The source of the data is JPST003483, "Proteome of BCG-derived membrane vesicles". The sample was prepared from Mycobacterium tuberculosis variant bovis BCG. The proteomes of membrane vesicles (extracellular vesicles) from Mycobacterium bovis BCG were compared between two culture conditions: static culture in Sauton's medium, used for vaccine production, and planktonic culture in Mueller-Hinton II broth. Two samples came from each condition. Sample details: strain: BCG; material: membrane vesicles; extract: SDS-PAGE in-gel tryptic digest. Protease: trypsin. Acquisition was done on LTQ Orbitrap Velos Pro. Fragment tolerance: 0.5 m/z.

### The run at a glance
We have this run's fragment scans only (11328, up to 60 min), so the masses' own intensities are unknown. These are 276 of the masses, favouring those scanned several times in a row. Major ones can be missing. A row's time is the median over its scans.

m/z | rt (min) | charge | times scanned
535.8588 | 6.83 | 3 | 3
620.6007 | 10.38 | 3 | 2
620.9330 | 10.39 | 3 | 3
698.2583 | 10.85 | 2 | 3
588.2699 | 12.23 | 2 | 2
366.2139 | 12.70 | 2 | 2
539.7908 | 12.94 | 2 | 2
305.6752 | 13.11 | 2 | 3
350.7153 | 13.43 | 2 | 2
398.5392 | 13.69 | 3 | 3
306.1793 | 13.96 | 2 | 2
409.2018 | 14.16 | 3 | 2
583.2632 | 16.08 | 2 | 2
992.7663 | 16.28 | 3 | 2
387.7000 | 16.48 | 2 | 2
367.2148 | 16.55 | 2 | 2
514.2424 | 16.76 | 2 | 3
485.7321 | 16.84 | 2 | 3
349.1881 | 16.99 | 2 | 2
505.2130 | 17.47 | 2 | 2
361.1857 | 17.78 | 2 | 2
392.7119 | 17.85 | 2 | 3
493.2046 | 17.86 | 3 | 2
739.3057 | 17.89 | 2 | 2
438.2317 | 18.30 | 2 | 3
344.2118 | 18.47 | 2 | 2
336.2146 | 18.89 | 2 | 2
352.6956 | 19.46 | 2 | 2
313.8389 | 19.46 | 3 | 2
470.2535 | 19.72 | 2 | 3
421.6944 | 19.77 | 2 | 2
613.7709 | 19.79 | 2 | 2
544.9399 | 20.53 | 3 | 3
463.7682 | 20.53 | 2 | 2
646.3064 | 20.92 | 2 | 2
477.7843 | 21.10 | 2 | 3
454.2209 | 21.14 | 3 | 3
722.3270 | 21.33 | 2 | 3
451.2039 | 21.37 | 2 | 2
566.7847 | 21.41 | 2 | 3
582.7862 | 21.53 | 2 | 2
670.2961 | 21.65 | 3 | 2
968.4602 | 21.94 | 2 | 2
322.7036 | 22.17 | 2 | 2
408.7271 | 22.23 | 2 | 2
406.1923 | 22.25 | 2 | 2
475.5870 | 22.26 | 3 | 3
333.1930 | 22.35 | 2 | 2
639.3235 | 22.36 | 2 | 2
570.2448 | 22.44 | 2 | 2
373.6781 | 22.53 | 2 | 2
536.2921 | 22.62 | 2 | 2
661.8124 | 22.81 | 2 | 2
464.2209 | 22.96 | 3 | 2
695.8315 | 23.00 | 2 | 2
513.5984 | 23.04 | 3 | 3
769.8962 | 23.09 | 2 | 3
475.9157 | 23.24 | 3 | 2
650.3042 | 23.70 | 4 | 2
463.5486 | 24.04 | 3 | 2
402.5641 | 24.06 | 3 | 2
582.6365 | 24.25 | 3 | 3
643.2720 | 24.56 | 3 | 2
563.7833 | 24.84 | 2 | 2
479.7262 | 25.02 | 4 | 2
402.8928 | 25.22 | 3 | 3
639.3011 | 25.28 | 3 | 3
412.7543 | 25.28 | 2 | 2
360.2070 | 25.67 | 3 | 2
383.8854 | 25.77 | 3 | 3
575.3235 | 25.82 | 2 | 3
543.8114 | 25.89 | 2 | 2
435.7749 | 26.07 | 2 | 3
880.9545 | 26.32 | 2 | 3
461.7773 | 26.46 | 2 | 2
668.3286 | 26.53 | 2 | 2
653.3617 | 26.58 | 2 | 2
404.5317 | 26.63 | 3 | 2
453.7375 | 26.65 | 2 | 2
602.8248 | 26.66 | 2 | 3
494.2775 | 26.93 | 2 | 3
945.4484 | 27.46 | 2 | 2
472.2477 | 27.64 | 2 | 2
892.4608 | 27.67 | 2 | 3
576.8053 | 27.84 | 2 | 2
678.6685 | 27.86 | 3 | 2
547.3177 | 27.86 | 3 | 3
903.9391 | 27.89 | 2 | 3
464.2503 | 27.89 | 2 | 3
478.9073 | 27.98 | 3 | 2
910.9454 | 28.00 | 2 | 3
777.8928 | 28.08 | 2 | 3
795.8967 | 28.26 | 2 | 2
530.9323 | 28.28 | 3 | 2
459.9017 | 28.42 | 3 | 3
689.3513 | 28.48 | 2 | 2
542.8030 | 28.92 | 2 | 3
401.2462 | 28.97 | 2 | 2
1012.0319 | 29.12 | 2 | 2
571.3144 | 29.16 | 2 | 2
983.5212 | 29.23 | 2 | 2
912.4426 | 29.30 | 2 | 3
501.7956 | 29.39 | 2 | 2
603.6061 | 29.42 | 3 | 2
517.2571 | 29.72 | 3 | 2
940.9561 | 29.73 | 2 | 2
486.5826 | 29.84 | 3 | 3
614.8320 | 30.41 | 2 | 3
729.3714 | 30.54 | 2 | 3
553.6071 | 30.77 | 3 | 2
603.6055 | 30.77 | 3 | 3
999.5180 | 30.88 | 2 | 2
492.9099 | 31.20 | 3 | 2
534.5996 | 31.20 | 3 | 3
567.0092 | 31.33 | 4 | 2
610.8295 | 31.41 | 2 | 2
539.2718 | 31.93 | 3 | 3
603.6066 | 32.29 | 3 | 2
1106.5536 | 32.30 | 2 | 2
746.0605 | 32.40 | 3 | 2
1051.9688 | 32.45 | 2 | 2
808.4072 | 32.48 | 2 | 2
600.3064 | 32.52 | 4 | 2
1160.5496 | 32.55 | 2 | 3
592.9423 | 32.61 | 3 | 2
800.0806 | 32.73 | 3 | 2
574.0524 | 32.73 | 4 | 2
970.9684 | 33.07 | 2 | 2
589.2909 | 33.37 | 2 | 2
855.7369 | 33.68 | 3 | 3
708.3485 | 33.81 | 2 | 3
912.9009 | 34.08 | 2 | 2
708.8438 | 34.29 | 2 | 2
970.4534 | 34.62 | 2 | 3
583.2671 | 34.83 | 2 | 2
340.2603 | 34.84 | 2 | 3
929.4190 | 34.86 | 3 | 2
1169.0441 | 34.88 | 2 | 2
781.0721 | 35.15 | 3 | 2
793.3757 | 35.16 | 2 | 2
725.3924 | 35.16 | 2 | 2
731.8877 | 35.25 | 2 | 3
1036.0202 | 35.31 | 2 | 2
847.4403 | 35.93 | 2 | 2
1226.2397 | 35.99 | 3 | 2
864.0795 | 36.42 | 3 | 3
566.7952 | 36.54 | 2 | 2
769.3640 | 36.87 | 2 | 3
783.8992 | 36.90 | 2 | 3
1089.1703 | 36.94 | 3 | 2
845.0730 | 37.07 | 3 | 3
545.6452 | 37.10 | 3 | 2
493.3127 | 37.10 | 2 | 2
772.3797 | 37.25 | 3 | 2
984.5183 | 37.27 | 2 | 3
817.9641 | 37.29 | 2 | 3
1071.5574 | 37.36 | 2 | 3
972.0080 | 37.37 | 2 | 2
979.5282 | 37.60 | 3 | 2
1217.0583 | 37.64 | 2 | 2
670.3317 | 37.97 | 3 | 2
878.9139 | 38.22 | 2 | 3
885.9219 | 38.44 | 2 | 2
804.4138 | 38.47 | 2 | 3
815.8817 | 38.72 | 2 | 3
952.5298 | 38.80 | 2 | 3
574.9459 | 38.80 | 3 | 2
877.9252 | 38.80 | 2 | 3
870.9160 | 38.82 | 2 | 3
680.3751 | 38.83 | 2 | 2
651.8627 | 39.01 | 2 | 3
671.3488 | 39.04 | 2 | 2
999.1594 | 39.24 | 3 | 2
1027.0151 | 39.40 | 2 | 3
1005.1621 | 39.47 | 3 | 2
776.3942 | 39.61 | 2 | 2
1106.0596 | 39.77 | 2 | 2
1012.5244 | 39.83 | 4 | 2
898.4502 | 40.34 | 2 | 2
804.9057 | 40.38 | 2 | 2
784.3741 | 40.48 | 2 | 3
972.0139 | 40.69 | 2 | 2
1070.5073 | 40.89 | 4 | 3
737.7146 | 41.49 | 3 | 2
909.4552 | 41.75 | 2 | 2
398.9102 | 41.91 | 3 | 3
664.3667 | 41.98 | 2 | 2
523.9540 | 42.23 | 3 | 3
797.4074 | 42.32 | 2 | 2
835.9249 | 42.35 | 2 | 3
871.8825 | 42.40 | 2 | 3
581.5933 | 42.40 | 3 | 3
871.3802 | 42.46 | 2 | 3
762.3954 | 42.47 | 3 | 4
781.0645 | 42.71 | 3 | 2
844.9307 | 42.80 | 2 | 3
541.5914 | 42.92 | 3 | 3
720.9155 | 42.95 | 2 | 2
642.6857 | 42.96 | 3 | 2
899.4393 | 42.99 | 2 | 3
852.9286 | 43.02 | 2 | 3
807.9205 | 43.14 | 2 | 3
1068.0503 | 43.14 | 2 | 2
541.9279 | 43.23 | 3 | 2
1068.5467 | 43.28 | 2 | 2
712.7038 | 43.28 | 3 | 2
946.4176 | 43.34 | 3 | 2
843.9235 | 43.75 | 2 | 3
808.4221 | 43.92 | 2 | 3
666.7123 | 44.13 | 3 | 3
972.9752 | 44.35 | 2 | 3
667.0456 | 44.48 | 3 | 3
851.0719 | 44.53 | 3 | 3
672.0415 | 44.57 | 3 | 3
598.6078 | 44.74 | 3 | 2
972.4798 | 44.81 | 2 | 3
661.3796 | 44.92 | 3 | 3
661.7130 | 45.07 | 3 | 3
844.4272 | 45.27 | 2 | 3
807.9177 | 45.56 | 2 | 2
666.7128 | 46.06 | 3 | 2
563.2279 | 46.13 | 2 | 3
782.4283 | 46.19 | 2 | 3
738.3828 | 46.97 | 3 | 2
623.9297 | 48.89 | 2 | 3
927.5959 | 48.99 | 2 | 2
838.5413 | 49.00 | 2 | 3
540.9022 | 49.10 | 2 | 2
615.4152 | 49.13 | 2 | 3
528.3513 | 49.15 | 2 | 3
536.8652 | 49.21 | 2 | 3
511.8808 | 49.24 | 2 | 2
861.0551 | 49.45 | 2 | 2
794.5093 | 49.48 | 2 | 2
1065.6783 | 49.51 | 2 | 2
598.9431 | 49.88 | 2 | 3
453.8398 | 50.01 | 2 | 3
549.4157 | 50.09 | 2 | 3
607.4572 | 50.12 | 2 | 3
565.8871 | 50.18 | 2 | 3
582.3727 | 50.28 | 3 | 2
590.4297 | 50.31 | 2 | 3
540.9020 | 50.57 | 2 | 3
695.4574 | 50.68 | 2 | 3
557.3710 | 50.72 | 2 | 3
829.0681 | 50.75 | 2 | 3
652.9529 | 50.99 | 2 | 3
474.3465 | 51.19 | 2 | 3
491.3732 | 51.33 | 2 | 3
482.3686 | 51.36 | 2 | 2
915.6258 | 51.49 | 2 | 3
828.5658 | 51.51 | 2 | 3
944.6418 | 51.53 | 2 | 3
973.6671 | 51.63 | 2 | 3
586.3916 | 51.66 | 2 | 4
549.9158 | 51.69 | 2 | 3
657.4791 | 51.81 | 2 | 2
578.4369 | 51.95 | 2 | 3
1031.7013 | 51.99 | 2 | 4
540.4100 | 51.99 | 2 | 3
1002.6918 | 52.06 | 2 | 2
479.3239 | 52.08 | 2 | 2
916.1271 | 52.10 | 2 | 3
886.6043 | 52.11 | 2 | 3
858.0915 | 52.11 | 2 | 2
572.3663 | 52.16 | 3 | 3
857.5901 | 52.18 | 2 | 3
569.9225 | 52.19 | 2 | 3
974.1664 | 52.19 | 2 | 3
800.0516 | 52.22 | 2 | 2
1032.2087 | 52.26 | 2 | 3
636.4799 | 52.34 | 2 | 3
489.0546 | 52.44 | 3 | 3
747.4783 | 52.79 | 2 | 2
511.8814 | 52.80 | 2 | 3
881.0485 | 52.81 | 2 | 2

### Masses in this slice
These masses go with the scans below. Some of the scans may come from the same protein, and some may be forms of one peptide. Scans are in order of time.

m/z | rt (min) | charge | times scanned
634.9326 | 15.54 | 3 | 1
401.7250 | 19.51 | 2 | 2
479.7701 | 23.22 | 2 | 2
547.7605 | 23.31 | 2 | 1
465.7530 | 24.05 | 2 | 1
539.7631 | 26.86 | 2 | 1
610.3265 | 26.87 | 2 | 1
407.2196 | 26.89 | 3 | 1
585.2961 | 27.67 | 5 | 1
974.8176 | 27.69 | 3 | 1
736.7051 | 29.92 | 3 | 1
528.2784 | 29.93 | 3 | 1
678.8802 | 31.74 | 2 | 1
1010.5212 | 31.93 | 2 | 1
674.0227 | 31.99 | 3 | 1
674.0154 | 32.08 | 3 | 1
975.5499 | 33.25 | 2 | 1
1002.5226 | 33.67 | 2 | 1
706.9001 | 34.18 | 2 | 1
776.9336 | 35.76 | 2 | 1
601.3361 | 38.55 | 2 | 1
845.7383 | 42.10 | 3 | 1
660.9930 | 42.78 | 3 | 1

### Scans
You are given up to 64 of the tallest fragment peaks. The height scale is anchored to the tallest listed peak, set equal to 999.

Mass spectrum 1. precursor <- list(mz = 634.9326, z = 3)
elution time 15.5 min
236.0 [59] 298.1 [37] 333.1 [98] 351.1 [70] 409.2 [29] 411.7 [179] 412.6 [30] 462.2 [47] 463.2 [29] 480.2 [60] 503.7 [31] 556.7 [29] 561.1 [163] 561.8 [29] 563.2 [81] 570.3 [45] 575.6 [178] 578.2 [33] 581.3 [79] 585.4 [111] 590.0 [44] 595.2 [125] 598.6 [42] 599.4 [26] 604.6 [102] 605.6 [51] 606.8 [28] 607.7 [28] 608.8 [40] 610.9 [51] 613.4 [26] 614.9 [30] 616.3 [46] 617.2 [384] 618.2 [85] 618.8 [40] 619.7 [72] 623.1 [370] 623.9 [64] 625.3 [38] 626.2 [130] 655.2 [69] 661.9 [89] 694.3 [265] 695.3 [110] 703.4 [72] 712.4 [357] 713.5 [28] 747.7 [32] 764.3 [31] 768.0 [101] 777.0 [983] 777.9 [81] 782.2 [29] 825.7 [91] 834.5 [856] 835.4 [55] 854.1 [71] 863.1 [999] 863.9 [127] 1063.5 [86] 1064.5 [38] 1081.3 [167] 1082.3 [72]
Assignment: RHDADVKPSDGGSTEDGC[Carbamidomethyl] [99%]
Interpreted peaks: 236.0 -> y2 | 351.1 -> y3 | 782.2 -> y8 | 1081.3 -> y11 | 747.7 -> y15²⁺ | 409.2 -> b3 | 595.2 -> b5 | 694.3 -> b6 | 411.7 -> b7²⁺ | 503.7 -> b9²⁺ | 561.1 -> b10²⁺ | 661.9 -> b13²⁺ | 777.0 -> b15²⁺ | 834.5 -> b16²⁺ | 863.1 -> b17²⁺ | 575.6 -> b17³⁺ | 333.1 -> y3-H2O | 563.2 -> y5-H2O | 764.3 -> y8-H2O | 578.2 -> b5-NH3 | 768.0 -> b15-H2O²⁺ | 712.4 -> y14²⁺ or b14²⁺ | 825.7 -> b16-H2O²⁺ or b16-NH3²⁺ | 695.3 -> b6 M+1 | 1082.3 -> y11 M+1

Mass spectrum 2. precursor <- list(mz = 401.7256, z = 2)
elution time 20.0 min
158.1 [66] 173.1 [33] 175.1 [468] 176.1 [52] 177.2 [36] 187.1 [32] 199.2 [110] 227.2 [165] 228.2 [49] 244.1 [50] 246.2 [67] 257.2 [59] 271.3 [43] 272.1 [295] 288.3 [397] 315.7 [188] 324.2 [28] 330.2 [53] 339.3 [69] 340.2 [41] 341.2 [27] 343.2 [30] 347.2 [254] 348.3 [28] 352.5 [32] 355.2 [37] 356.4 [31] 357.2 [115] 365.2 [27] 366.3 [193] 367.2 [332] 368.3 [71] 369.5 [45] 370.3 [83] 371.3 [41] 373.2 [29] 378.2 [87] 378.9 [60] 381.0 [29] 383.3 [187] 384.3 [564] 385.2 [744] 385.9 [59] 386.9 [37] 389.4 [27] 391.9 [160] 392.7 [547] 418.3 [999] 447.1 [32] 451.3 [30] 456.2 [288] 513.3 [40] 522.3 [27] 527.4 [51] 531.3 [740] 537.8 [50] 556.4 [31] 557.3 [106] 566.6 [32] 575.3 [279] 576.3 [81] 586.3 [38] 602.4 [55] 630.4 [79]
Assignment: GDVIATAR [99%]
Interpreted peaks: 175.1 -> y1 | 246.2 -> y2 | 347.2 -> y3 | 418.3 -> y4 | 531.3 -> y5 | 630.4 -> y6 | 315.7 -> y6²⁺ | 173.1 -> b2 | 272.1 -> b3 | 385.2 -> b4 | 456.2 -> b5 | 557.3 -> b6 | 158.1 -> y1-NH3 | 330.2 -> y3-NH3 | 513.3 -> y5-H2O | 367.2 -> b4-H2O | 244.1 -> a3 | 357.2 -> a4 | 392.7 -> precursor-H2O²⁺ | 368.3 -> b4-H2O M+1

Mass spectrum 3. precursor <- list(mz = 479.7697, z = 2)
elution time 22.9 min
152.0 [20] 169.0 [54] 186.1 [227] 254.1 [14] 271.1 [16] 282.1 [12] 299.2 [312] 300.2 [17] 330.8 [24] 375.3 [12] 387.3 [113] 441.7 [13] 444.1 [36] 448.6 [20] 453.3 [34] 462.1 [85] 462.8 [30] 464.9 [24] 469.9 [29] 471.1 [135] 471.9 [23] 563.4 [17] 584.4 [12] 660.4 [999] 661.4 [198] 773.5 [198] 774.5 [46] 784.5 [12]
Assignment: GQLPSTSIR [99%]
Interpreted peaks: 375.3 -> y3 | 660.4 -> y6 | 330.8 -> y6²⁺ | 773.5 -> y7 | 387.3 -> y7²⁺ | 186.1 -> b2 | 299.2 -> b3 | 584.4 -> b6 | 784.5 -> b8 | 169.0 -> b2-NH3 | 282.1 -> b3-NH3 | 471.1 -> precursor-H2O²⁺ | 661.4 -> y6 M+1 | 774.5 -> y7 M+1

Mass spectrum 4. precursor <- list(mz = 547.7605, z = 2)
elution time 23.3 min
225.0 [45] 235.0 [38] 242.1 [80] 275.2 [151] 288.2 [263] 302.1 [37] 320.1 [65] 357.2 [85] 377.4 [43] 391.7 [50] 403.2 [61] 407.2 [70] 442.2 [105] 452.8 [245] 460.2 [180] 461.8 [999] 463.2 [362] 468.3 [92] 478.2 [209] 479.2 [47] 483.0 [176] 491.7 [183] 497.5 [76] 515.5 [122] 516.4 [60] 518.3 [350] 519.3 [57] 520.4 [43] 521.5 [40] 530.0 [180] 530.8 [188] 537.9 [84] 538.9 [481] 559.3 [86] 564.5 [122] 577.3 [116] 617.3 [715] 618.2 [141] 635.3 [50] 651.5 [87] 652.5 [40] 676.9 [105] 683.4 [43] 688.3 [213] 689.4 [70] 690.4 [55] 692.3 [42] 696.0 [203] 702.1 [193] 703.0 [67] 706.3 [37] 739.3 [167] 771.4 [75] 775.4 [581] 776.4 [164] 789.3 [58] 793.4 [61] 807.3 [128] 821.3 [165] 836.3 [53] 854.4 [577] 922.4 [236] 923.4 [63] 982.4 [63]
Assignment: TAM[Oxidation]SAVDDLR [99%]
Interpreted peaks: 288.2 -> y2 | 403.2 -> y3 | 518.3 -> y4 | 617.3 -> y5 | 688.3 -> y6 | 775.4 -> y7 | 922.4 -> y8 | 461.8 -> y8²⁺ | 320.1 -> b3 | 407.2 -> b4 | 478.2 -> b5 | 577.3 -> b6 | 692.3 -> b7 | 807.3 -> b8 | 452.8 -> y8-H2O²⁺ | 302.1 -> b3-H2O | 460.2 -> b5-H2O | 559.3 -> b6-H2O | 789.3 -> b8-H2O | 538.9 -> precursor-H2O²⁺ | 479.2 -> b5 M+1 | 519.3 -> y4 M+1 | 618.2 -> y5 M+1 | 689.4 -> y6 M+1 | 776.4 -> y7 M+1 | 923.4 -> y8 M+1

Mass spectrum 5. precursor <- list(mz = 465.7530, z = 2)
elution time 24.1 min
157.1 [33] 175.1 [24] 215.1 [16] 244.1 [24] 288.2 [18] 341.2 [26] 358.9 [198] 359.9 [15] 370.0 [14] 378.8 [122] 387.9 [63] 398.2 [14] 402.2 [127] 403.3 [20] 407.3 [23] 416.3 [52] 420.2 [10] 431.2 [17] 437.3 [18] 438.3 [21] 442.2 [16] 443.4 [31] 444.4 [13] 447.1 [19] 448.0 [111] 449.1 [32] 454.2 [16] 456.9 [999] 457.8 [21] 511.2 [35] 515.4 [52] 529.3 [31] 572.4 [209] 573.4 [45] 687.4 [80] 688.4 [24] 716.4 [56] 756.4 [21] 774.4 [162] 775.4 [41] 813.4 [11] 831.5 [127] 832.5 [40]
Assignment: VGSDGINIR [99%]
Interpreted peaks: 175.1 -> y1 | 288.2 -> y2 | 402.2 -> y3 | 515.4 -> y4 | 572.4 -> y5 | 687.4 -> y6 | 774.4 -> y7 | 387.9 -> y7²⁺ | 831.5 -> y8 | 244.1 -> b3 | 529.3 -> b6 | 378.8 -> y7-H2O²⁺ | 813.4 -> y8-H2O | 341.2 -> b4-H2O | 398.2 -> b5-H2O | 511.2 -> b6-H2O | 456.9 -> precursor-H2O²⁺ | 403.3 -> y3 M+1 | 573.4 -> y5 M+1 | 688.4 -> y6 M+1 | 775.4 -> y7 M+1 | 832.5 -> y8 M+1

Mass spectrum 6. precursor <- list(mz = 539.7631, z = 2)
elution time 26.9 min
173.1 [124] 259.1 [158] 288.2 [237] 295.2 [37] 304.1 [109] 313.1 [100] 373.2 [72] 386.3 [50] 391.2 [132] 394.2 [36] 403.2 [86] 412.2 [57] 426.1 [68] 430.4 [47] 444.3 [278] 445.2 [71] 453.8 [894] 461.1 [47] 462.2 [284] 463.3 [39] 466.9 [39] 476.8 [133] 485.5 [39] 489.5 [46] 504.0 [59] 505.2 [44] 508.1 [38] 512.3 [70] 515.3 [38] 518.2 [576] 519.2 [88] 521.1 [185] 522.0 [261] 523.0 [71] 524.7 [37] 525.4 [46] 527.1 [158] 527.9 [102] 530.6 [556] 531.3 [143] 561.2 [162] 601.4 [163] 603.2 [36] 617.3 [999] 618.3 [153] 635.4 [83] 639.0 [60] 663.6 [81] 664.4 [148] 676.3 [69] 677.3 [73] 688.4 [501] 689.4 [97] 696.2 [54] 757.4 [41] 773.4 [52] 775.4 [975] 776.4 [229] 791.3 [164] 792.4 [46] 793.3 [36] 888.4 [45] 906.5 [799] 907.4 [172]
Compared with scan 4, the neutral mass is about 15.99 Da lighter. The peaks in common include that scan's y2, y3, y4, y5, y6 and y7. Shifted by that mass: that scan's b3 to 304.1, b4 to 391.2, b5 to 462.2, b6 to 561.2, b7 to 676.3.
Assignment: TAMSAVDDLR [99%]
Interpreted peaks: 288.2 -> y2 | 403.2 -> y3 | 518.2 -> y4 | 617.3 -> y5 | 688.4 -> y6 | 775.4 -> y7 | 906.5 -> y8 | 453.8 -> y8²⁺ | 173.1 -> b2 | 304.1 -> b3 | 391.2 -> b4 | 462.2 -> b5 | 561.2 -> b6 | 676.3 -> b7 | 791.3 -> b8 | 386.3 -> y3-NH3 | 757.4 -> y7-H2O | 888.4 -> y8-H2O | 373.2 -> b4-H2O | 773.4 -> b8-H2O | 530.6 -> precursor-H2O²⁺ | 463.3 -> b5 M+1 | 519.2 -> y4 M+1 | 618.3 -> y5 M+1 | 689.4 -> y6 M+1 | 776.4 -> y7 M+1 | 792.4 -> b8 M+1 | 907.4 -> y8 M+1

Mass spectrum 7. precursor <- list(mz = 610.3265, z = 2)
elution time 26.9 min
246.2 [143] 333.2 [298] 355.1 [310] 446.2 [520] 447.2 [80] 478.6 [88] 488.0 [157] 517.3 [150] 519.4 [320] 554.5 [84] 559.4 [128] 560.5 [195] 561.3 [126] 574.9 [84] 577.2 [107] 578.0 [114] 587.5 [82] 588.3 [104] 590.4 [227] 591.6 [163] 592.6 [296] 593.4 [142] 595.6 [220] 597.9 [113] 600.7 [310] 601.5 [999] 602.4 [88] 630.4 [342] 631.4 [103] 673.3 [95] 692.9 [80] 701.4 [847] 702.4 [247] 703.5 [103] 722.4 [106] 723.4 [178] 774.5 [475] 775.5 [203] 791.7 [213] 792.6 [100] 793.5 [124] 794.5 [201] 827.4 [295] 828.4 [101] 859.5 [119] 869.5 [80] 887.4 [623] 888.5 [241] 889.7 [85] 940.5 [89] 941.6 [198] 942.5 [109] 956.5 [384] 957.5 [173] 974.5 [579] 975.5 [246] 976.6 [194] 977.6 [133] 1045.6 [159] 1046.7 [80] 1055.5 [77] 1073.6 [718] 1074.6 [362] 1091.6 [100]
Assignment: SRSDALAWSVK [99%]
Interpreted peaks: 246.2 -> y2 | 333.2 -> y3 | 519.4 -> y4 | 590.4 -> y5 | 703.5 -> y6 | 774.5 -> y7 | 976.6 -> y9 | 446.2 -> b4 | 517.3 -> b5 | 630.4 -> b6 | 701.4 -> b7 | 887.4 -> b8 | 974.5 -> b9 | 1073.6 -> b10 | 869.5 -> b8-H2O | 956.5 -> b9-H2O | 1055.5 -> b10-H2O | 859.5 -> a8 | 1045.6 -> a10 | 601.5 -> precursor-H2O²⁺ | 447.2 -> b4 M+1 | 631.4 -> b6 M+1 | 702.4 -> b7 M+1 | 775.5 -> y7 M+1 | 888.5 -> b8 M+1 | 975.5 -> b9 M+1 | 977.6 -> y9 M+1 | 1074.6 -> b10 M+1

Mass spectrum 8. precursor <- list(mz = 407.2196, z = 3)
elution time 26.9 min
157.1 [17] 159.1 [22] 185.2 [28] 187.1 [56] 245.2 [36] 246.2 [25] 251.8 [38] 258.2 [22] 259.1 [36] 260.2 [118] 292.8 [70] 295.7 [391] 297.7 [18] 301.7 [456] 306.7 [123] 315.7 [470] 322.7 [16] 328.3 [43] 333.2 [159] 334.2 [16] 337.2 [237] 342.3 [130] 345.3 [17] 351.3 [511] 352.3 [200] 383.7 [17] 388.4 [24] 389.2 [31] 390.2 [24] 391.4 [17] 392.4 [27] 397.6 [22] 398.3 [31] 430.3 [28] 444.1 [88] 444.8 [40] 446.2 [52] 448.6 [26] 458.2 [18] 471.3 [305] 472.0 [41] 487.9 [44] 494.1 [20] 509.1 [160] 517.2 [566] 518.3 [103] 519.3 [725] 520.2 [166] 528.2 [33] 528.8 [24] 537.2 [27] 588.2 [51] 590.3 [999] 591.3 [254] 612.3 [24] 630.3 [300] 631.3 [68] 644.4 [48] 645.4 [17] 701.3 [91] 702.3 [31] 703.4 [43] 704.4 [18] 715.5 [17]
Same neutral mass as scan 7, in a different charge state and at about the same time. Shared peaks include scan 7's b4, b5, b6, b7, y3, y4, y5 and y6.
Assignment: SRSDALAWSVK [99%]
Interpreted peaks: 333.2 -> y3 | 519.3 -> y4 | 260.2 -> y4²⁺ | 590.3 -> y5 | 295.7 -> y5²⁺ | 703.4 -> y6 | 446.2 -> b4 | 517.2 -> b5 | 259.1 -> b5²⁺ | 630.3 -> b6 | 315.7 -> b6²⁺ | 701.3 -> b7 | 351.3 -> b7²⁺ | 444.1 -> b8²⁺ | 487.9 -> b9²⁺ | 612.3 -> b6-H2O | 306.7 -> b6-H2O²⁺ | 342.3 -> b7-H2O²⁺ | 159.1 -> imm. W | 518.3 -> b5 M+1 | 520.2 -> y4 M+1 | 591.3 -> y5 M+1 | 631.3 -> b6 M+1 | 702.3 -> b7 M+1 | 704.4 -> y6 M+1

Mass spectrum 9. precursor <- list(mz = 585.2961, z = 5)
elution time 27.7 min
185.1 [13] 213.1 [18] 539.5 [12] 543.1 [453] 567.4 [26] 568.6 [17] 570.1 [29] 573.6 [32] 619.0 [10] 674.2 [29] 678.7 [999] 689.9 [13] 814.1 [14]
Assignment: LVPSGVLHAATDHPGYAEHIAAAGDAEPR [60%]
Interpreted peaks: 570.1 -> y5-NH3

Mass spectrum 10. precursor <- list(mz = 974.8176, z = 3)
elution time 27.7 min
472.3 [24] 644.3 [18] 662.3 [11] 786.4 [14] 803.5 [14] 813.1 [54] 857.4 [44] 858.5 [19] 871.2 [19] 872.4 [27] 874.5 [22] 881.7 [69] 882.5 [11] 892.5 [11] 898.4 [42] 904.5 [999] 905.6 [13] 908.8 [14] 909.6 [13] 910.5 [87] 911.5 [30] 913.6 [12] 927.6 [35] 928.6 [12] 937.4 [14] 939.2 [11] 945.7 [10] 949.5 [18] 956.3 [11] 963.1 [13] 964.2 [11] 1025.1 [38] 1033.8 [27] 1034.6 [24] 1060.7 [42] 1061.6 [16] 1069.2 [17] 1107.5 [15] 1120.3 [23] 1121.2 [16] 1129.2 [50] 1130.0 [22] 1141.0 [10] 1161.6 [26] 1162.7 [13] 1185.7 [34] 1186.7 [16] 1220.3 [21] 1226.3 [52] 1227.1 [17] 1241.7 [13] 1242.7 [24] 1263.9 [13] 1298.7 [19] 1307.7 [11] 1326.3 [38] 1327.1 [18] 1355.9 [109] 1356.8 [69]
Assignment: LVPSGVLHAATDHPGYAEHIAAAGDAEPR [99%]
Interpreted peaks: 472.3 -> y4 | 857.4 -> y9 | 813.1 -> y16²⁺ | 881.7 -> y17²⁺ | 1129.2 -> y22²⁺ | 1185.7 -> y23²⁺ | 1355.9 -> y27²⁺ | 904.5 -> y27³⁺ | 874.5 -> b9 | 1161.6 -> b12 | 1033.8 -> b20²⁺ | 1326.3 -> b27²⁺ | 927.6 -> b10-H2O | 858.5 -> y9 M+1 | 928.6 -> b10-H2O M+1 | 1162.7 -> b12 M+1

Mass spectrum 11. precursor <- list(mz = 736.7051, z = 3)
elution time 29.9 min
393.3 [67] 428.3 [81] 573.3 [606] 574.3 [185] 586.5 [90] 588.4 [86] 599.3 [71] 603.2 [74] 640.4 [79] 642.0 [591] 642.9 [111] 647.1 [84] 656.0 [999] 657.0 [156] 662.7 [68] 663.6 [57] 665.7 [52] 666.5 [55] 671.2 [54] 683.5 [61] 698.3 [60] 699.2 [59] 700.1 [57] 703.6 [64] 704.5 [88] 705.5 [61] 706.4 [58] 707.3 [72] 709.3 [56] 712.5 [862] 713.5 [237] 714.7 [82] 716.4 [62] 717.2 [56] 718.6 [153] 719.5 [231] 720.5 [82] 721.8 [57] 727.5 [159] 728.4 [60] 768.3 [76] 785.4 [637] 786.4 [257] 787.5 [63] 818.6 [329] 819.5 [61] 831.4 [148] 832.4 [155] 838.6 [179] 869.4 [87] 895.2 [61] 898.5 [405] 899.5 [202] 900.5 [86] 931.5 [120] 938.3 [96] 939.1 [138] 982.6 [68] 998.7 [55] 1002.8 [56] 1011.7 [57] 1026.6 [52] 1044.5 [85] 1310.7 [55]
Assignment: none found

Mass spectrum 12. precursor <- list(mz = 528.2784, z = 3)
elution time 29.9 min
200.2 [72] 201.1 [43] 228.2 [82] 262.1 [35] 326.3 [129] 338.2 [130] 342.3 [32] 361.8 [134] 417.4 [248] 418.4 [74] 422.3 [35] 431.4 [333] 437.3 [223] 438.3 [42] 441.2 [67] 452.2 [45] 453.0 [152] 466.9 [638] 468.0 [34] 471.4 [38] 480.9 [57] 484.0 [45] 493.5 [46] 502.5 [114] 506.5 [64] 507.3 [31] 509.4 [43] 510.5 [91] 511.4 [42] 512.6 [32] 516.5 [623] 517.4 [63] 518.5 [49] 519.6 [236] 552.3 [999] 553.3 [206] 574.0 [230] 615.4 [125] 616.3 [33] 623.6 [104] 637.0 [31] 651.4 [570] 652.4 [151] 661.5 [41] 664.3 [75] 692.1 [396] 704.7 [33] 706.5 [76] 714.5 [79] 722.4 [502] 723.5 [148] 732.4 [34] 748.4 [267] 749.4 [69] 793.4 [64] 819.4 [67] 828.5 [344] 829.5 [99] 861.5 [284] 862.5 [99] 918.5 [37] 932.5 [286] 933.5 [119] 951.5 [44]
Assignment: AEPHVDVIAVDVYR [99%]
Interpreted peaks: 338.2 -> y2 | 437.3 -> y3 | 552.3 -> y4 | 651.4 -> y5 | 326.3 -> y5²⁺ | 722.4 -> y6 | 361.8 -> y6²⁺ | 692.1 -> y12²⁺ | 748.4 -> b7 | 861.5 -> b8 | 431.4 -> b8²⁺ | 932.5 -> b9 | 466.9 -> b9²⁺ | 516.5 -> b10²⁺ | 574.0 -> b11²⁺ | 623.6 -> b12²⁺ | 438.3 -> y3 M+1 | 553.3 -> y4 M+1 | 652.4 -> y5 M+1 | 723.5 -> y6 M+1 | 749.4 -> b7 M+1 | 862.5 -> b8 M+1 | 933.5 -> b9 M+1

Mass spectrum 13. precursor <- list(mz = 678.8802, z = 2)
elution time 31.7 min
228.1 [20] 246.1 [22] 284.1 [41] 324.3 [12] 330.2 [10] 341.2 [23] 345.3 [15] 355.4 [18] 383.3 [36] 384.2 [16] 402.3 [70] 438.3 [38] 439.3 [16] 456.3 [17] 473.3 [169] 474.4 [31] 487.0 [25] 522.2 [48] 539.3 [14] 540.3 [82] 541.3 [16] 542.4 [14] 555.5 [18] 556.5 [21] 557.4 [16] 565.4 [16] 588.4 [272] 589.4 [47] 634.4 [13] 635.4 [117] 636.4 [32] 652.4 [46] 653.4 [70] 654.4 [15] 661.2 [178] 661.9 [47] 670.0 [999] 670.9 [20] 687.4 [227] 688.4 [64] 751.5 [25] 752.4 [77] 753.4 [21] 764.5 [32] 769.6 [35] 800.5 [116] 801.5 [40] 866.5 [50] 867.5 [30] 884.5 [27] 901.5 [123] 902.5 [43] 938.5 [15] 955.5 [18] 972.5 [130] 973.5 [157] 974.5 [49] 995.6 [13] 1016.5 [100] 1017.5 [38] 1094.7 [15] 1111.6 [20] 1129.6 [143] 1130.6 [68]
Assignment: QVLDTLVDAGVAR [99%]
Interpreted peaks: 246.1 -> y2 | 345.3 -> y3 | 402.3 -> y4 | 473.3 -> y5 | 588.4 -> y6 | 687.4 -> y7 | 800.5 -> y8 | 901.5 -> y9 | 1016.5 -> y10 | 1129.6 -> y11 | 341.2 -> b3 | 769.6 -> b7 | 955.5 -> b9 | 438.3 -> b4-H2O | 539.3 -> b5-H2O | 540.3 -> b5-NH3 | 652.4 -> b6-H2O | 653.4 -> b6-NH3 | 751.5 -> b7-H2O | 752.4 -> b7-NH3 | 866.5 -> b8-H2O | 670.0 -> precursor-H2O²⁺ | 474.4 -> y5 M+1 | 541.3 -> b5-NH3 M+1 | 589.4 -> y6 M+1 | 654.4 -> b6-NH3 M+1 | 688.4 -> y7 M+1 | 753.4 -> b7-NH3 M+1 | 801.5 -> y8 M+1 | 902.5 -> y9 M+1 | 1017.5 -> y10 M+1 | 1130.6 -> y11 M+1

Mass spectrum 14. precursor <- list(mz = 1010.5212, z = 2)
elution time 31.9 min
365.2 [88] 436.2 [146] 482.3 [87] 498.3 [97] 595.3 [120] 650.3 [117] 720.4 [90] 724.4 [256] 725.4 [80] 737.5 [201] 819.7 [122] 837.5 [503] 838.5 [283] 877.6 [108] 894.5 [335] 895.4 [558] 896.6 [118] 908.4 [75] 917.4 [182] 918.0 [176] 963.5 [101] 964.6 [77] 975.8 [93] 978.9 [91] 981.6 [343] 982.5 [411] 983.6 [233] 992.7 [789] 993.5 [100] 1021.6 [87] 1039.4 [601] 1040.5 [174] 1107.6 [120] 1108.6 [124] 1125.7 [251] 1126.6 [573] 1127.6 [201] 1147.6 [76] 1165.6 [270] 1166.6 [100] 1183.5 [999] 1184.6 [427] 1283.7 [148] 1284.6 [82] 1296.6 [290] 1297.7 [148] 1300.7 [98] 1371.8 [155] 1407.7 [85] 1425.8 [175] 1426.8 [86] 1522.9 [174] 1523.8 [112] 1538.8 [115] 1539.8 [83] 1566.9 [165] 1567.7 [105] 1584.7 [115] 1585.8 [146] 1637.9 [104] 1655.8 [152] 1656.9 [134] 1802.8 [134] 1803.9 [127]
Assignment: DAPVVLEIGSGSGTSTLAM[Oxidation]AK [99%]
Interpreted peaks: 436.2 -> y4 | 650.3 -> y6 | 737.5 -> y7 | 838.5 -> y8 | 895.4 -> y9 | 982.5 -> y10 | 1039.4 -> y11 | 1126.6 -> y12 | 1183.5 -> y13 | 1296.6 -> y14 | 1425.8 -> y15 | 1538.8 -> y16 | 1637.9 -> y17 | 819.7 -> y17²⁺ | 917.4 -> y19²⁺ | 482.3 -> b5 | 595.3 -> b6 | 724.4 -> b7 | 837.5 -> b8 | 894.5 -> b9 | 981.6 -> b10 | 1125.7 -> b12 | 1283.7 -> b14 | 1584.7 -> b17 | 1655.8 -> b18 | 1802.8 -> b19 | 720.4 -> y7-NH3 | 1108.6 -> y12-H2O | 1165.6 -> y13-H2O | 1407.7 -> y15-H2O | 908.4 -> y19-H2O²⁺ | 963.5 -> b10-H2O | 1107.6 -> b12-H2O | 1566.9 -> b17-H2O | 365.2 -> y3 or b4-H2O | 877.6 -> y9-H2O or b9-NH3 | 725.4 -> b7 M+1 | 896.6 -> y9 M+1 | 983.6 -> y10 M+1 | 1040.5 -> y11 M+1 | 1127.6 -> y12 M+1 | 1184.6 -> y13 M+1 | 1284.6 -> b14 M+1 | 1297.7 -> y14 M+1 | 1426.8 -> y15 M+1 | 1539.8 -> y16 M+1 | 1567.7 -> b17-H2O M+1 | 1656.9 -> b18 M+1 | 1803.9 -> b19 M+1

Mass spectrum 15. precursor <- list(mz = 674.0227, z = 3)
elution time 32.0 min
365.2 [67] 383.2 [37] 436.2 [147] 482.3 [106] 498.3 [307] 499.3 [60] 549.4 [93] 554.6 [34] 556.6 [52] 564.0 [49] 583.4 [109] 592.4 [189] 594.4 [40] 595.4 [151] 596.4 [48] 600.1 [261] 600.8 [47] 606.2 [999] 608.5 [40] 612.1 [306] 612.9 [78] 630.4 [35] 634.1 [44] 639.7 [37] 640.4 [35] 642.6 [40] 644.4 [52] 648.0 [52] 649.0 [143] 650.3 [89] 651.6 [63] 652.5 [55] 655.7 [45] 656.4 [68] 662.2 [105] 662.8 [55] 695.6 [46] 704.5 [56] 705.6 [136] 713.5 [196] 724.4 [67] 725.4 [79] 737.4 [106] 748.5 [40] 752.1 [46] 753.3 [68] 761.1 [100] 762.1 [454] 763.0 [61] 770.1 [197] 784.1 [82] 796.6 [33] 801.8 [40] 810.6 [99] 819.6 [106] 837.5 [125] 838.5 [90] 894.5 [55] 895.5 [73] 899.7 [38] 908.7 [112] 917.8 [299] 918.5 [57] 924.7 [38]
Same neutral mass as scan 14, at another charge and at about the same time. The peaks in common include scan 14's b8, b9, y4, y6, y7, y8, y9 and y19²⁺.
Assignment: DAPVVLEIGSGSGTSTLAM[Oxidation]AK [90%]
Interpreted peaks: 436.2 -> y4 | 549.4 -> y5 | 650.3 -> y6 | 737.4 -> y7 | 838.5 -> y8 | 895.5 -> y9 | 649.0 -> y14²⁺ | 713.5 -> y15²⁺ | 770.1 -> y16²⁺ | 917.8 -> y19²⁺ | 383.2 -> b4 | 482.3 -> b5 | 595.4 -> b6 | 724.4 -> b7 | 837.5 -> b8 | 894.5 -> b9 | 810.6 -> y17-H2O²⁺ | 908.7 -> y19-H2O²⁺ | 784.1 -> b17-H2O²⁺ | 819.6 -> y17²⁺ or b18-H2O²⁺ | 596.4 -> b6 M+1

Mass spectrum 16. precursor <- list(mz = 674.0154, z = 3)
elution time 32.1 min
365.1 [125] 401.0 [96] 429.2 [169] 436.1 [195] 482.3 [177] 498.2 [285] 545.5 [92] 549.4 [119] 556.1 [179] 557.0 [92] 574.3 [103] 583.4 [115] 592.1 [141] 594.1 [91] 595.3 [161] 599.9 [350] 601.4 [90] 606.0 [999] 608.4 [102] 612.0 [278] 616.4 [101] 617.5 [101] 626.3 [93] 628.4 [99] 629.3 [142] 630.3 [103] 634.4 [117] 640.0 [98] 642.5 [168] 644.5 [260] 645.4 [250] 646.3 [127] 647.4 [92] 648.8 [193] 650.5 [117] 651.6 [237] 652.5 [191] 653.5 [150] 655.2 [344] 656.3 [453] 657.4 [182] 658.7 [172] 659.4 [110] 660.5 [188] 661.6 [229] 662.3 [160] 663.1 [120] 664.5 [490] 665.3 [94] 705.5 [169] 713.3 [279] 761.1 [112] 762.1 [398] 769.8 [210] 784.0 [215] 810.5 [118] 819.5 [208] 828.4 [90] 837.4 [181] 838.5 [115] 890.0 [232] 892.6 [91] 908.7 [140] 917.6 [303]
Same neutral mass as scan 14, in a different charge state and at about the same time. The peaks in common include that scan's b6, b8, y4, y6 and y19²⁺.
Assignment: DAPVVLEIGSGSGTSTLAM[Oxidation]AK [99%]
Interpreted peaks: 365.1 -> y3 | 436.1 -> y4 | 549.4 -> y5 | 650.5 -> y6 | 648.8 -> y14²⁺ | 713.3 -> y15²⁺ | 917.6 -> y19²⁺ | 595.3 -> b6 | 837.4 -> b8 | 642.5 -> b14²⁺ | 828.4 -> b18²⁺

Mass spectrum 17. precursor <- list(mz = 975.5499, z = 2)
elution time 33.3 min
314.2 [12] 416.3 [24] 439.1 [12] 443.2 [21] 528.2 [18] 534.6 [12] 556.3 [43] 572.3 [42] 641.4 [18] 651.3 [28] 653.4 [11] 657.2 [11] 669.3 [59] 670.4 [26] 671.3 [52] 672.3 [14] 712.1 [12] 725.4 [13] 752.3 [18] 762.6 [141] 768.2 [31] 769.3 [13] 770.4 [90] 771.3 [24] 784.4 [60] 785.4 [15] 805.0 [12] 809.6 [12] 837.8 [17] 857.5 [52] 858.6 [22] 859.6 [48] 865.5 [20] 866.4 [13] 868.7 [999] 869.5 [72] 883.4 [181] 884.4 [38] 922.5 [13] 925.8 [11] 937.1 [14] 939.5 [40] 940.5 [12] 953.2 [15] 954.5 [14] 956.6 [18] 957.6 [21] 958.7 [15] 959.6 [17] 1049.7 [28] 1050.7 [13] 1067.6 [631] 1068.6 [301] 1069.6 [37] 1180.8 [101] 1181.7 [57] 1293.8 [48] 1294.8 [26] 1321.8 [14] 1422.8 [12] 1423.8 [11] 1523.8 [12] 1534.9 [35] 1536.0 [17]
Assignment: VDPDTELLPISVVRPATK [99%]
Interpreted peaks: 416.3 -> y4 | 572.3 -> y5 | 671.3 -> y6 | 857.5 -> y8 | 1067.6 -> y10 | 1180.8 -> y11 | 1293.8 -> y12 | 762.6 -> y14²⁺ | 868.7 -> y16²⁺ | 883.4 -> b8 | 1534.9 -> b14 | 1049.7 -> y10-H2O | 859.6 -> y16-H2O²⁺ | 865.5 -> b8-H2O | 770.4 -> y7 or b7 | 672.3 -> y6 M+1 | 858.6 -> y8 M+1 | 866.4 -> b8-H2O M+1 | 884.4 -> b8 M+1 | 1068.6 -> y10 M+1 | 1181.7 -> y11 M+1 | 1294.8 -> y12 M+1 | 1536.0 -> b14 M+1

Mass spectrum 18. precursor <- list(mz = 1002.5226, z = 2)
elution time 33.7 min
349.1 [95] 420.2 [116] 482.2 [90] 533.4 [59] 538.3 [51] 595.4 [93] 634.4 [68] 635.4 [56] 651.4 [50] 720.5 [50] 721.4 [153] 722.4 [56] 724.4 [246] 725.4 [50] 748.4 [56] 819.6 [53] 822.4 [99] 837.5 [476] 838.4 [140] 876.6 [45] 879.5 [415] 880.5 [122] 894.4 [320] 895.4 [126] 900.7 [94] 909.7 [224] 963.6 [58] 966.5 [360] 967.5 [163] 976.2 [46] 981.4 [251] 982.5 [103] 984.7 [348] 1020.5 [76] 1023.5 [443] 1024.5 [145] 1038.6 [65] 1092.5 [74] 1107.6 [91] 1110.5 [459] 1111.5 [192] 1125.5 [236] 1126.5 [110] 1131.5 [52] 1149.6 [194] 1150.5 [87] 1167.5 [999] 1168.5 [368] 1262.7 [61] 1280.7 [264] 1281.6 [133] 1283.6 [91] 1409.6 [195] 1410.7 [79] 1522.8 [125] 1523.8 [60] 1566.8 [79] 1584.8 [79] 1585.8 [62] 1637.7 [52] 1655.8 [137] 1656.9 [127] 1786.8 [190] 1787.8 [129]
Compared with scan 16, the neutral mass is about 15.99 Da lighter. Recurring here: scan 16's b6 and b8. Moved by the same mass, divided by the ion's charge: scan 16's y3 to 349.1, y4 to 420.2, y5 to 533.4, y6 to 634.4, y19²⁺ to 909.7.
Assignment: DAPVVLEIGSGSGTSTLAMAK [99%]
Interpreted peaks: 349.1 -> y3 | 420.2 -> y4 | 533.4 -> y5 | 634.4 -> y6 | 721.4 -> y7 | 822.4 -> y8 | 879.5 -> y9 | 966.5 -> y10 | 1023.5 -> y11 | 1110.5 -> y12 | 1167.5 -> y13 | 1280.7 -> y14 | 1409.6 -> y15 | 1522.8 -> y16 | 909.7 -> y19²⁺ | 482.2 -> b5 | 595.4 -> b6 | 724.4 -> b7 | 837.5 -> b8 | 894.4 -> b9 | 981.4 -> b10 | 1038.6 -> b11 | 1125.5 -> b12 | 1283.6 -> b14 | 1584.8 -> b17 | 1655.8 -> b18 | 1786.8 -> b19 | 1092.5 -> y12-H2O | 1149.6 -> y13-H2O | 1262.7 -> y14-H2O | 900.7 -> y19-H2O²⁺ | 876.6 -> b9-H2O | 963.6 -> b10-H2O | 1020.5 -> b11-H2O | 1107.6 -> b12-H2O | 1566.8 -> b17-H2O | 1637.7 -> b18-H2O | 722.4 -> y7 M+1 | 725.4 -> b7 M+1 | 838.4 -> b8 M+1 | 880.5 -> y9 M+1 | 895.4 -> b9 M+1 | 967.5 -> y10 M+1 | 982.5 -> b10 M+1 | 1024.5 -> y11 M+1 | 1111.5 -> y12 M+1 | 1126.5 -> b12 M+1 | 1168.5 -> y13 M+1 | 1281.6 -> y14 M+1 | 1410.7 -> y15 M+1 | 1523.8 -> y16 M+1 | 1585.8 -> b17 M+1 | 1656.9 -> b18 M+1 | 1787.8 -> b19 M+1

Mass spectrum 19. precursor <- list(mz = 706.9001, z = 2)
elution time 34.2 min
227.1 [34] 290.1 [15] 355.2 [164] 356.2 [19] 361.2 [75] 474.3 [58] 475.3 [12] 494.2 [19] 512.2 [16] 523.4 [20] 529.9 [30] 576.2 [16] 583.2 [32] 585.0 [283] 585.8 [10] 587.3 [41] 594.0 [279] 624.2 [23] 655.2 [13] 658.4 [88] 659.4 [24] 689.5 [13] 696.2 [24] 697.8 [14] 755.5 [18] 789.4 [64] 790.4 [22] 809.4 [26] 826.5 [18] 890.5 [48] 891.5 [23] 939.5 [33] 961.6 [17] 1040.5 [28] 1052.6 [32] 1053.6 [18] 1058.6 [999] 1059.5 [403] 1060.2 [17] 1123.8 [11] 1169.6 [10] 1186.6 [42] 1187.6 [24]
Assignment: LLQPATMALIADR [99%]
Interpreted peaks: 290.1 -> y2 | 361.2 -> y3 | 474.3 -> y4 | 587.3 -> y5 | 658.4 -> y6 | 789.4 -> y7 | 890.5 -> y8 | 1058.6 -> y10 | 529.9 -> y10²⁺ | 1186.6 -> y11 | 594.0 -> y11²⁺ | 227.1 -> b2 | 355.2 -> b3 | 624.2 -> b6 | 826.5 -> b8 | 939.5 -> b9 | 1052.6 -> b10 | 1040.5 -> y10-H2O | 585.0 -> y11-H2O²⁺ | 809.4 -> b8-NH3 | 356.2 -> b3 M+1 | 475.3 -> y4 M+1 | 659.4 -> y6 M+1 | 790.4 -> y7 M+1 | 891.5 -> y8 M+1 | 1053.6 -> b10 M+1 | 1059.5 -> y10 M+1 | 1187.6 -> y11 M+1

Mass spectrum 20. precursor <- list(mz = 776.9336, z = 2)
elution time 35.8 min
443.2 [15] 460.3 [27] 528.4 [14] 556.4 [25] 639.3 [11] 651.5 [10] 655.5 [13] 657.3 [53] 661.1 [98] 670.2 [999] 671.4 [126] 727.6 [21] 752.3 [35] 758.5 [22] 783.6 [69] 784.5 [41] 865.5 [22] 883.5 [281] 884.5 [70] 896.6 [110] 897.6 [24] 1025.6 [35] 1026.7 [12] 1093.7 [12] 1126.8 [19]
Compared with scan 17, the neutral mass is about 397.23 Da lighter. The peaks in common include scan 17's b8. Shifted by that mass, divided by the ion's charge: that scan's y8 to 460.3 (y4 here), y11 to 783.6 (y7 here), y12 to 896.6 (y8 here), y16²⁺ to 670.2 (y12²⁺ here).
Assignment: VDPDTELLPISVVR [99%]
Interpreted peaks: 460.3 -> y4 | 783.6 -> y7 | 896.6 -> y8 | 1025.6 -> y9 | 670.2 -> y12²⁺ | 727.6 -> y13²⁺ | 657.3 -> b6 | 883.5 -> b8 | 1093.7 -> b10 | 556.4 -> y5-NH3 | 661.1 -> y12-H2O²⁺ | 639.3 -> b6-H2O | 752.3 -> b7-H2O | 865.5 -> b8-H2O | 784.5 -> y7 M+1 | 884.5 -> b8 M+1 | 897.6 -> y8 M+1 | 1026.7 -> y9 M+1

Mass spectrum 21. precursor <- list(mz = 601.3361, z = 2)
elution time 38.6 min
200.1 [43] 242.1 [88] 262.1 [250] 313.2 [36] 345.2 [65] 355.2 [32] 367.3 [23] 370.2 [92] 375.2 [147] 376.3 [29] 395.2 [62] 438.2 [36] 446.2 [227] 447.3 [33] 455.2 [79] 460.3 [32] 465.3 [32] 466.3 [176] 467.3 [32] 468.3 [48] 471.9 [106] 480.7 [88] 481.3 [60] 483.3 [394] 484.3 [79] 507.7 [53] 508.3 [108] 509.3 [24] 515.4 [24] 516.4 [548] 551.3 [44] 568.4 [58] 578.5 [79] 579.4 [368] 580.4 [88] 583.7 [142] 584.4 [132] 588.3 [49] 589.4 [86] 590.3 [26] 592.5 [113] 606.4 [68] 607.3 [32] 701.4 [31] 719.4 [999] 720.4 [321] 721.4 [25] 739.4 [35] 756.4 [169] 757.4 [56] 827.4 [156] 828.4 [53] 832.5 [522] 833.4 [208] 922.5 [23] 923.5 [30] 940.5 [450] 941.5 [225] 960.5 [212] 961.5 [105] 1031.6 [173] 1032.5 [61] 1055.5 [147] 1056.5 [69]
Assignment: GLAQLLC[Carbamidomethyl]AIDK [99%]
Interpreted peaks: 262.1 -> y2 | 375.2 -> y3 | 446.2 -> y4 | 606.4 -> y5 | 719.4 -> y6 | 832.5 -> y7 | 960.5 -> y8 | 480.7 -> y8²⁺ | 1031.6 -> y9 | 516.4 -> y9²⁺ | 242.1 -> b3 | 370.2 -> b4 | 483.3 -> b5 | 756.4 -> b7 | 827.4 -> b8 | 940.5 -> b9 | 1055.5 -> b10 | 588.3 -> y5-H2O | 701.4 -> y6-H2O | 471.9 -> y8-H2O²⁺ | 465.3 -> b5-H2O | 466.3 -> b5-NH3 | 578.5 -> b6-H2O | 579.4 -> b6-NH3 | 739.4 -> b7-NH3 | 922.5 -> b9-H2O | 923.5 -> b9-NH3 | 568.4 -> a6 | 592.5 -> precursor-H2O²⁺ | 376.3 -> y3 M+1 | 447.3 -> y4 M+1 | 467.3 -> b5-NH3 M+1 | 484.3 -> b5 M+1 | 580.4 -> b6-NH3 M+1 | 607.3 -> y5 M+1 | 720.4 -> y6 M+1 | 757.4 -> b7 M+1 | 828.4 -> b8 M+1 | 833.4 -> y7 M+1 | 941.5 -> b9 M+1 | 961.5 -> y8 M+1 | 1032.5 -> y9 M+1 | 1056.5 -> b10 M+1

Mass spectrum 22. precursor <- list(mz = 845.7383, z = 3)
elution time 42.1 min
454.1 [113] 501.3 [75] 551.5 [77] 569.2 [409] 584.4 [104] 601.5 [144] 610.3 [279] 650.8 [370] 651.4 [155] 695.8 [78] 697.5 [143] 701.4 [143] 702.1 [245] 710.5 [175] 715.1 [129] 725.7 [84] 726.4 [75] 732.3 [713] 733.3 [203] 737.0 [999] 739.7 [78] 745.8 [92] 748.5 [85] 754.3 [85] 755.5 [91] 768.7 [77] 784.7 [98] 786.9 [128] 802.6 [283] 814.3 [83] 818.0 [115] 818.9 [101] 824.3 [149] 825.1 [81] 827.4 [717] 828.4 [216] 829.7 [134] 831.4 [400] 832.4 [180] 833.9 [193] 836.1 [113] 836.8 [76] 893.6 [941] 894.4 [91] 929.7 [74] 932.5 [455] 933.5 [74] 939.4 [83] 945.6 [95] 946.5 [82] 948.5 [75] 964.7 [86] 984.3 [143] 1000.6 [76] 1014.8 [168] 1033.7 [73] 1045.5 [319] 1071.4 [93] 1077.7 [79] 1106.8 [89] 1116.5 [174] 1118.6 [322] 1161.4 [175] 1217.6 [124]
Assignment: TGVEM[Oxidation]EALTAVTVTALTVYDM[Oxidation]C[Carbamidomethyl]K [90%]
Interpreted peaks: 454.1 -> y3 | 569.2 -> y4 | 732.3 -> y5 | 831.4 -> y6 | 932.5 -> y7 | 1045.5 -> y8 | 1116.5 -> y9 | 1217.6 -> y10 | 948.5 -> b9 | 1118.6 -> b11 | 610.3 -> b12²⁺ | 710.5 -> b14²⁺ | 802.6 -> b16²⁺ | 984.3 -> b19²⁺ | 814.3 -> y6-NH3 | 601.5 -> b12-H2O²⁺ | 650.8 -> b13-H2O²⁺ | 737.0 -> b15-H2O²⁺ | 893.6 -> b18-H2O²⁺ | 733.3 -> y5 M+1 | 832.4 -> y6 M+1 | 933.5 -> y7 M+1

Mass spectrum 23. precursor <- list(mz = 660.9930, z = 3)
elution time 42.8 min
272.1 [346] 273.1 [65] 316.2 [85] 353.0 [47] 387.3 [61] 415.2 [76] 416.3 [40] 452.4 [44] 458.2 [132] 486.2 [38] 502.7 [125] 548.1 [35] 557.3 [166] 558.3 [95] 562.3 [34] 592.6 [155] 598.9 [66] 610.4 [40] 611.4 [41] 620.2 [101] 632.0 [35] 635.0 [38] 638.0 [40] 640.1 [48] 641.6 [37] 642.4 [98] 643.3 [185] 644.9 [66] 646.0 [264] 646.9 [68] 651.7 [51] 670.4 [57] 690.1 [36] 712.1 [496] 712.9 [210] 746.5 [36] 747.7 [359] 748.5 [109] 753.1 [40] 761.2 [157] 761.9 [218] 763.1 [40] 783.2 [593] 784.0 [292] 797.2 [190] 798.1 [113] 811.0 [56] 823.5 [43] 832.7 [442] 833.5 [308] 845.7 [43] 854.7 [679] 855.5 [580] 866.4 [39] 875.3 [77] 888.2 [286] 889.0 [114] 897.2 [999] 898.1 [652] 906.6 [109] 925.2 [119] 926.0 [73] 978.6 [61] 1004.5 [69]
Assignment: unassigned

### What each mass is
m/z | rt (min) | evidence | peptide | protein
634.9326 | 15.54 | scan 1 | RHDADVKPSDGGSTEDGC[Carbamidomethyl] | moaC3
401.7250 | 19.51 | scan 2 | GDVIATAR | moaC3
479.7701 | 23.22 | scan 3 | GQLPSTSIR | trmB
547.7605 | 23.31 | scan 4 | TAM[Oxidation]SAVDDLR | Rv1265
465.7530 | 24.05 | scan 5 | VGSDGINIR | trmB
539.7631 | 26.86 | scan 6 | TAMSAVDDLR | Rv1265
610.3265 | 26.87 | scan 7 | SRSDALAWSVK | Rv1265
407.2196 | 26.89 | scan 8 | SRSDALAWSVK | Rv1265
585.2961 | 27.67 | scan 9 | LVPSGVLHAATDHPGYAEHIAAAGDAEPR (uncertain) | trmB, if the peptide is right
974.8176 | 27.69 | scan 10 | LVPSGVLHAATDHPGYAEHIAAAGDAEPR | trmB
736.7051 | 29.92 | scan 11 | unassigned | -
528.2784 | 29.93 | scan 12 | AEPHVDVIAVDVYR | trmB
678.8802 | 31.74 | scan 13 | QVLDTLVDAGVAR | Rv1265
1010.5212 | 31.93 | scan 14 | DAPVVLEIGSGSGTSTLAM[Oxidation]AK | trmB
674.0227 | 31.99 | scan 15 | DAPVVLEIGSGSGTSTLAM[Oxidation]AK | trmB
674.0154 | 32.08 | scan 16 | DAPVVLEIGSGSGTSTLAM[Oxidation]AK | trmB
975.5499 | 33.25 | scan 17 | VDPDTELLPISVVRPATK | trmB
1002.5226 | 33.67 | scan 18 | DAPVVLEIGSGSGTSTLAMAK | trmB
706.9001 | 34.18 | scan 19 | LLQPATMALIADR | trmB
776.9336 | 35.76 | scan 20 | VDPDTELLPISVVR | trmB
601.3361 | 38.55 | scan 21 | GLAQLLC[Carbamidomethyl]AIDK | trmB
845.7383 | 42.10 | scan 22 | TGVEM[Oxidation]EALTAVTVTALTVYDM[Oxidation]C[Carbamidomethyl]K | moaC3
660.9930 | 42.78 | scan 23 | unassigned | -

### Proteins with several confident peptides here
- Scans 1, 2 and 22: 3 peptides of Cyclic pyranopterin monophosphate synthase 3 (moaC3, P9WJR5). These scans cover residues 56-63, 112-134 and 160-177 of its 177 residues.
- Scans 3, 5, 10, 12, 14, 15, 16, 17, 18, 19, 20 and 21: 9 peptides of tRNA (guanine-N(7)-)-methyltransferase (trmB, P9WFY9). These scans cover residues 24-32, 76-110, 112-131, 171-212 and 216-233 of its 263 residues. Scan 9 may belong here too.
- Scans 4, 6, 7, 8 and 13: 3 peptides of Uncharacterized protein Rv1265 (Rv1265, P9WM49). These scans cover residues 171-194 and 209-218 of its 226 residues.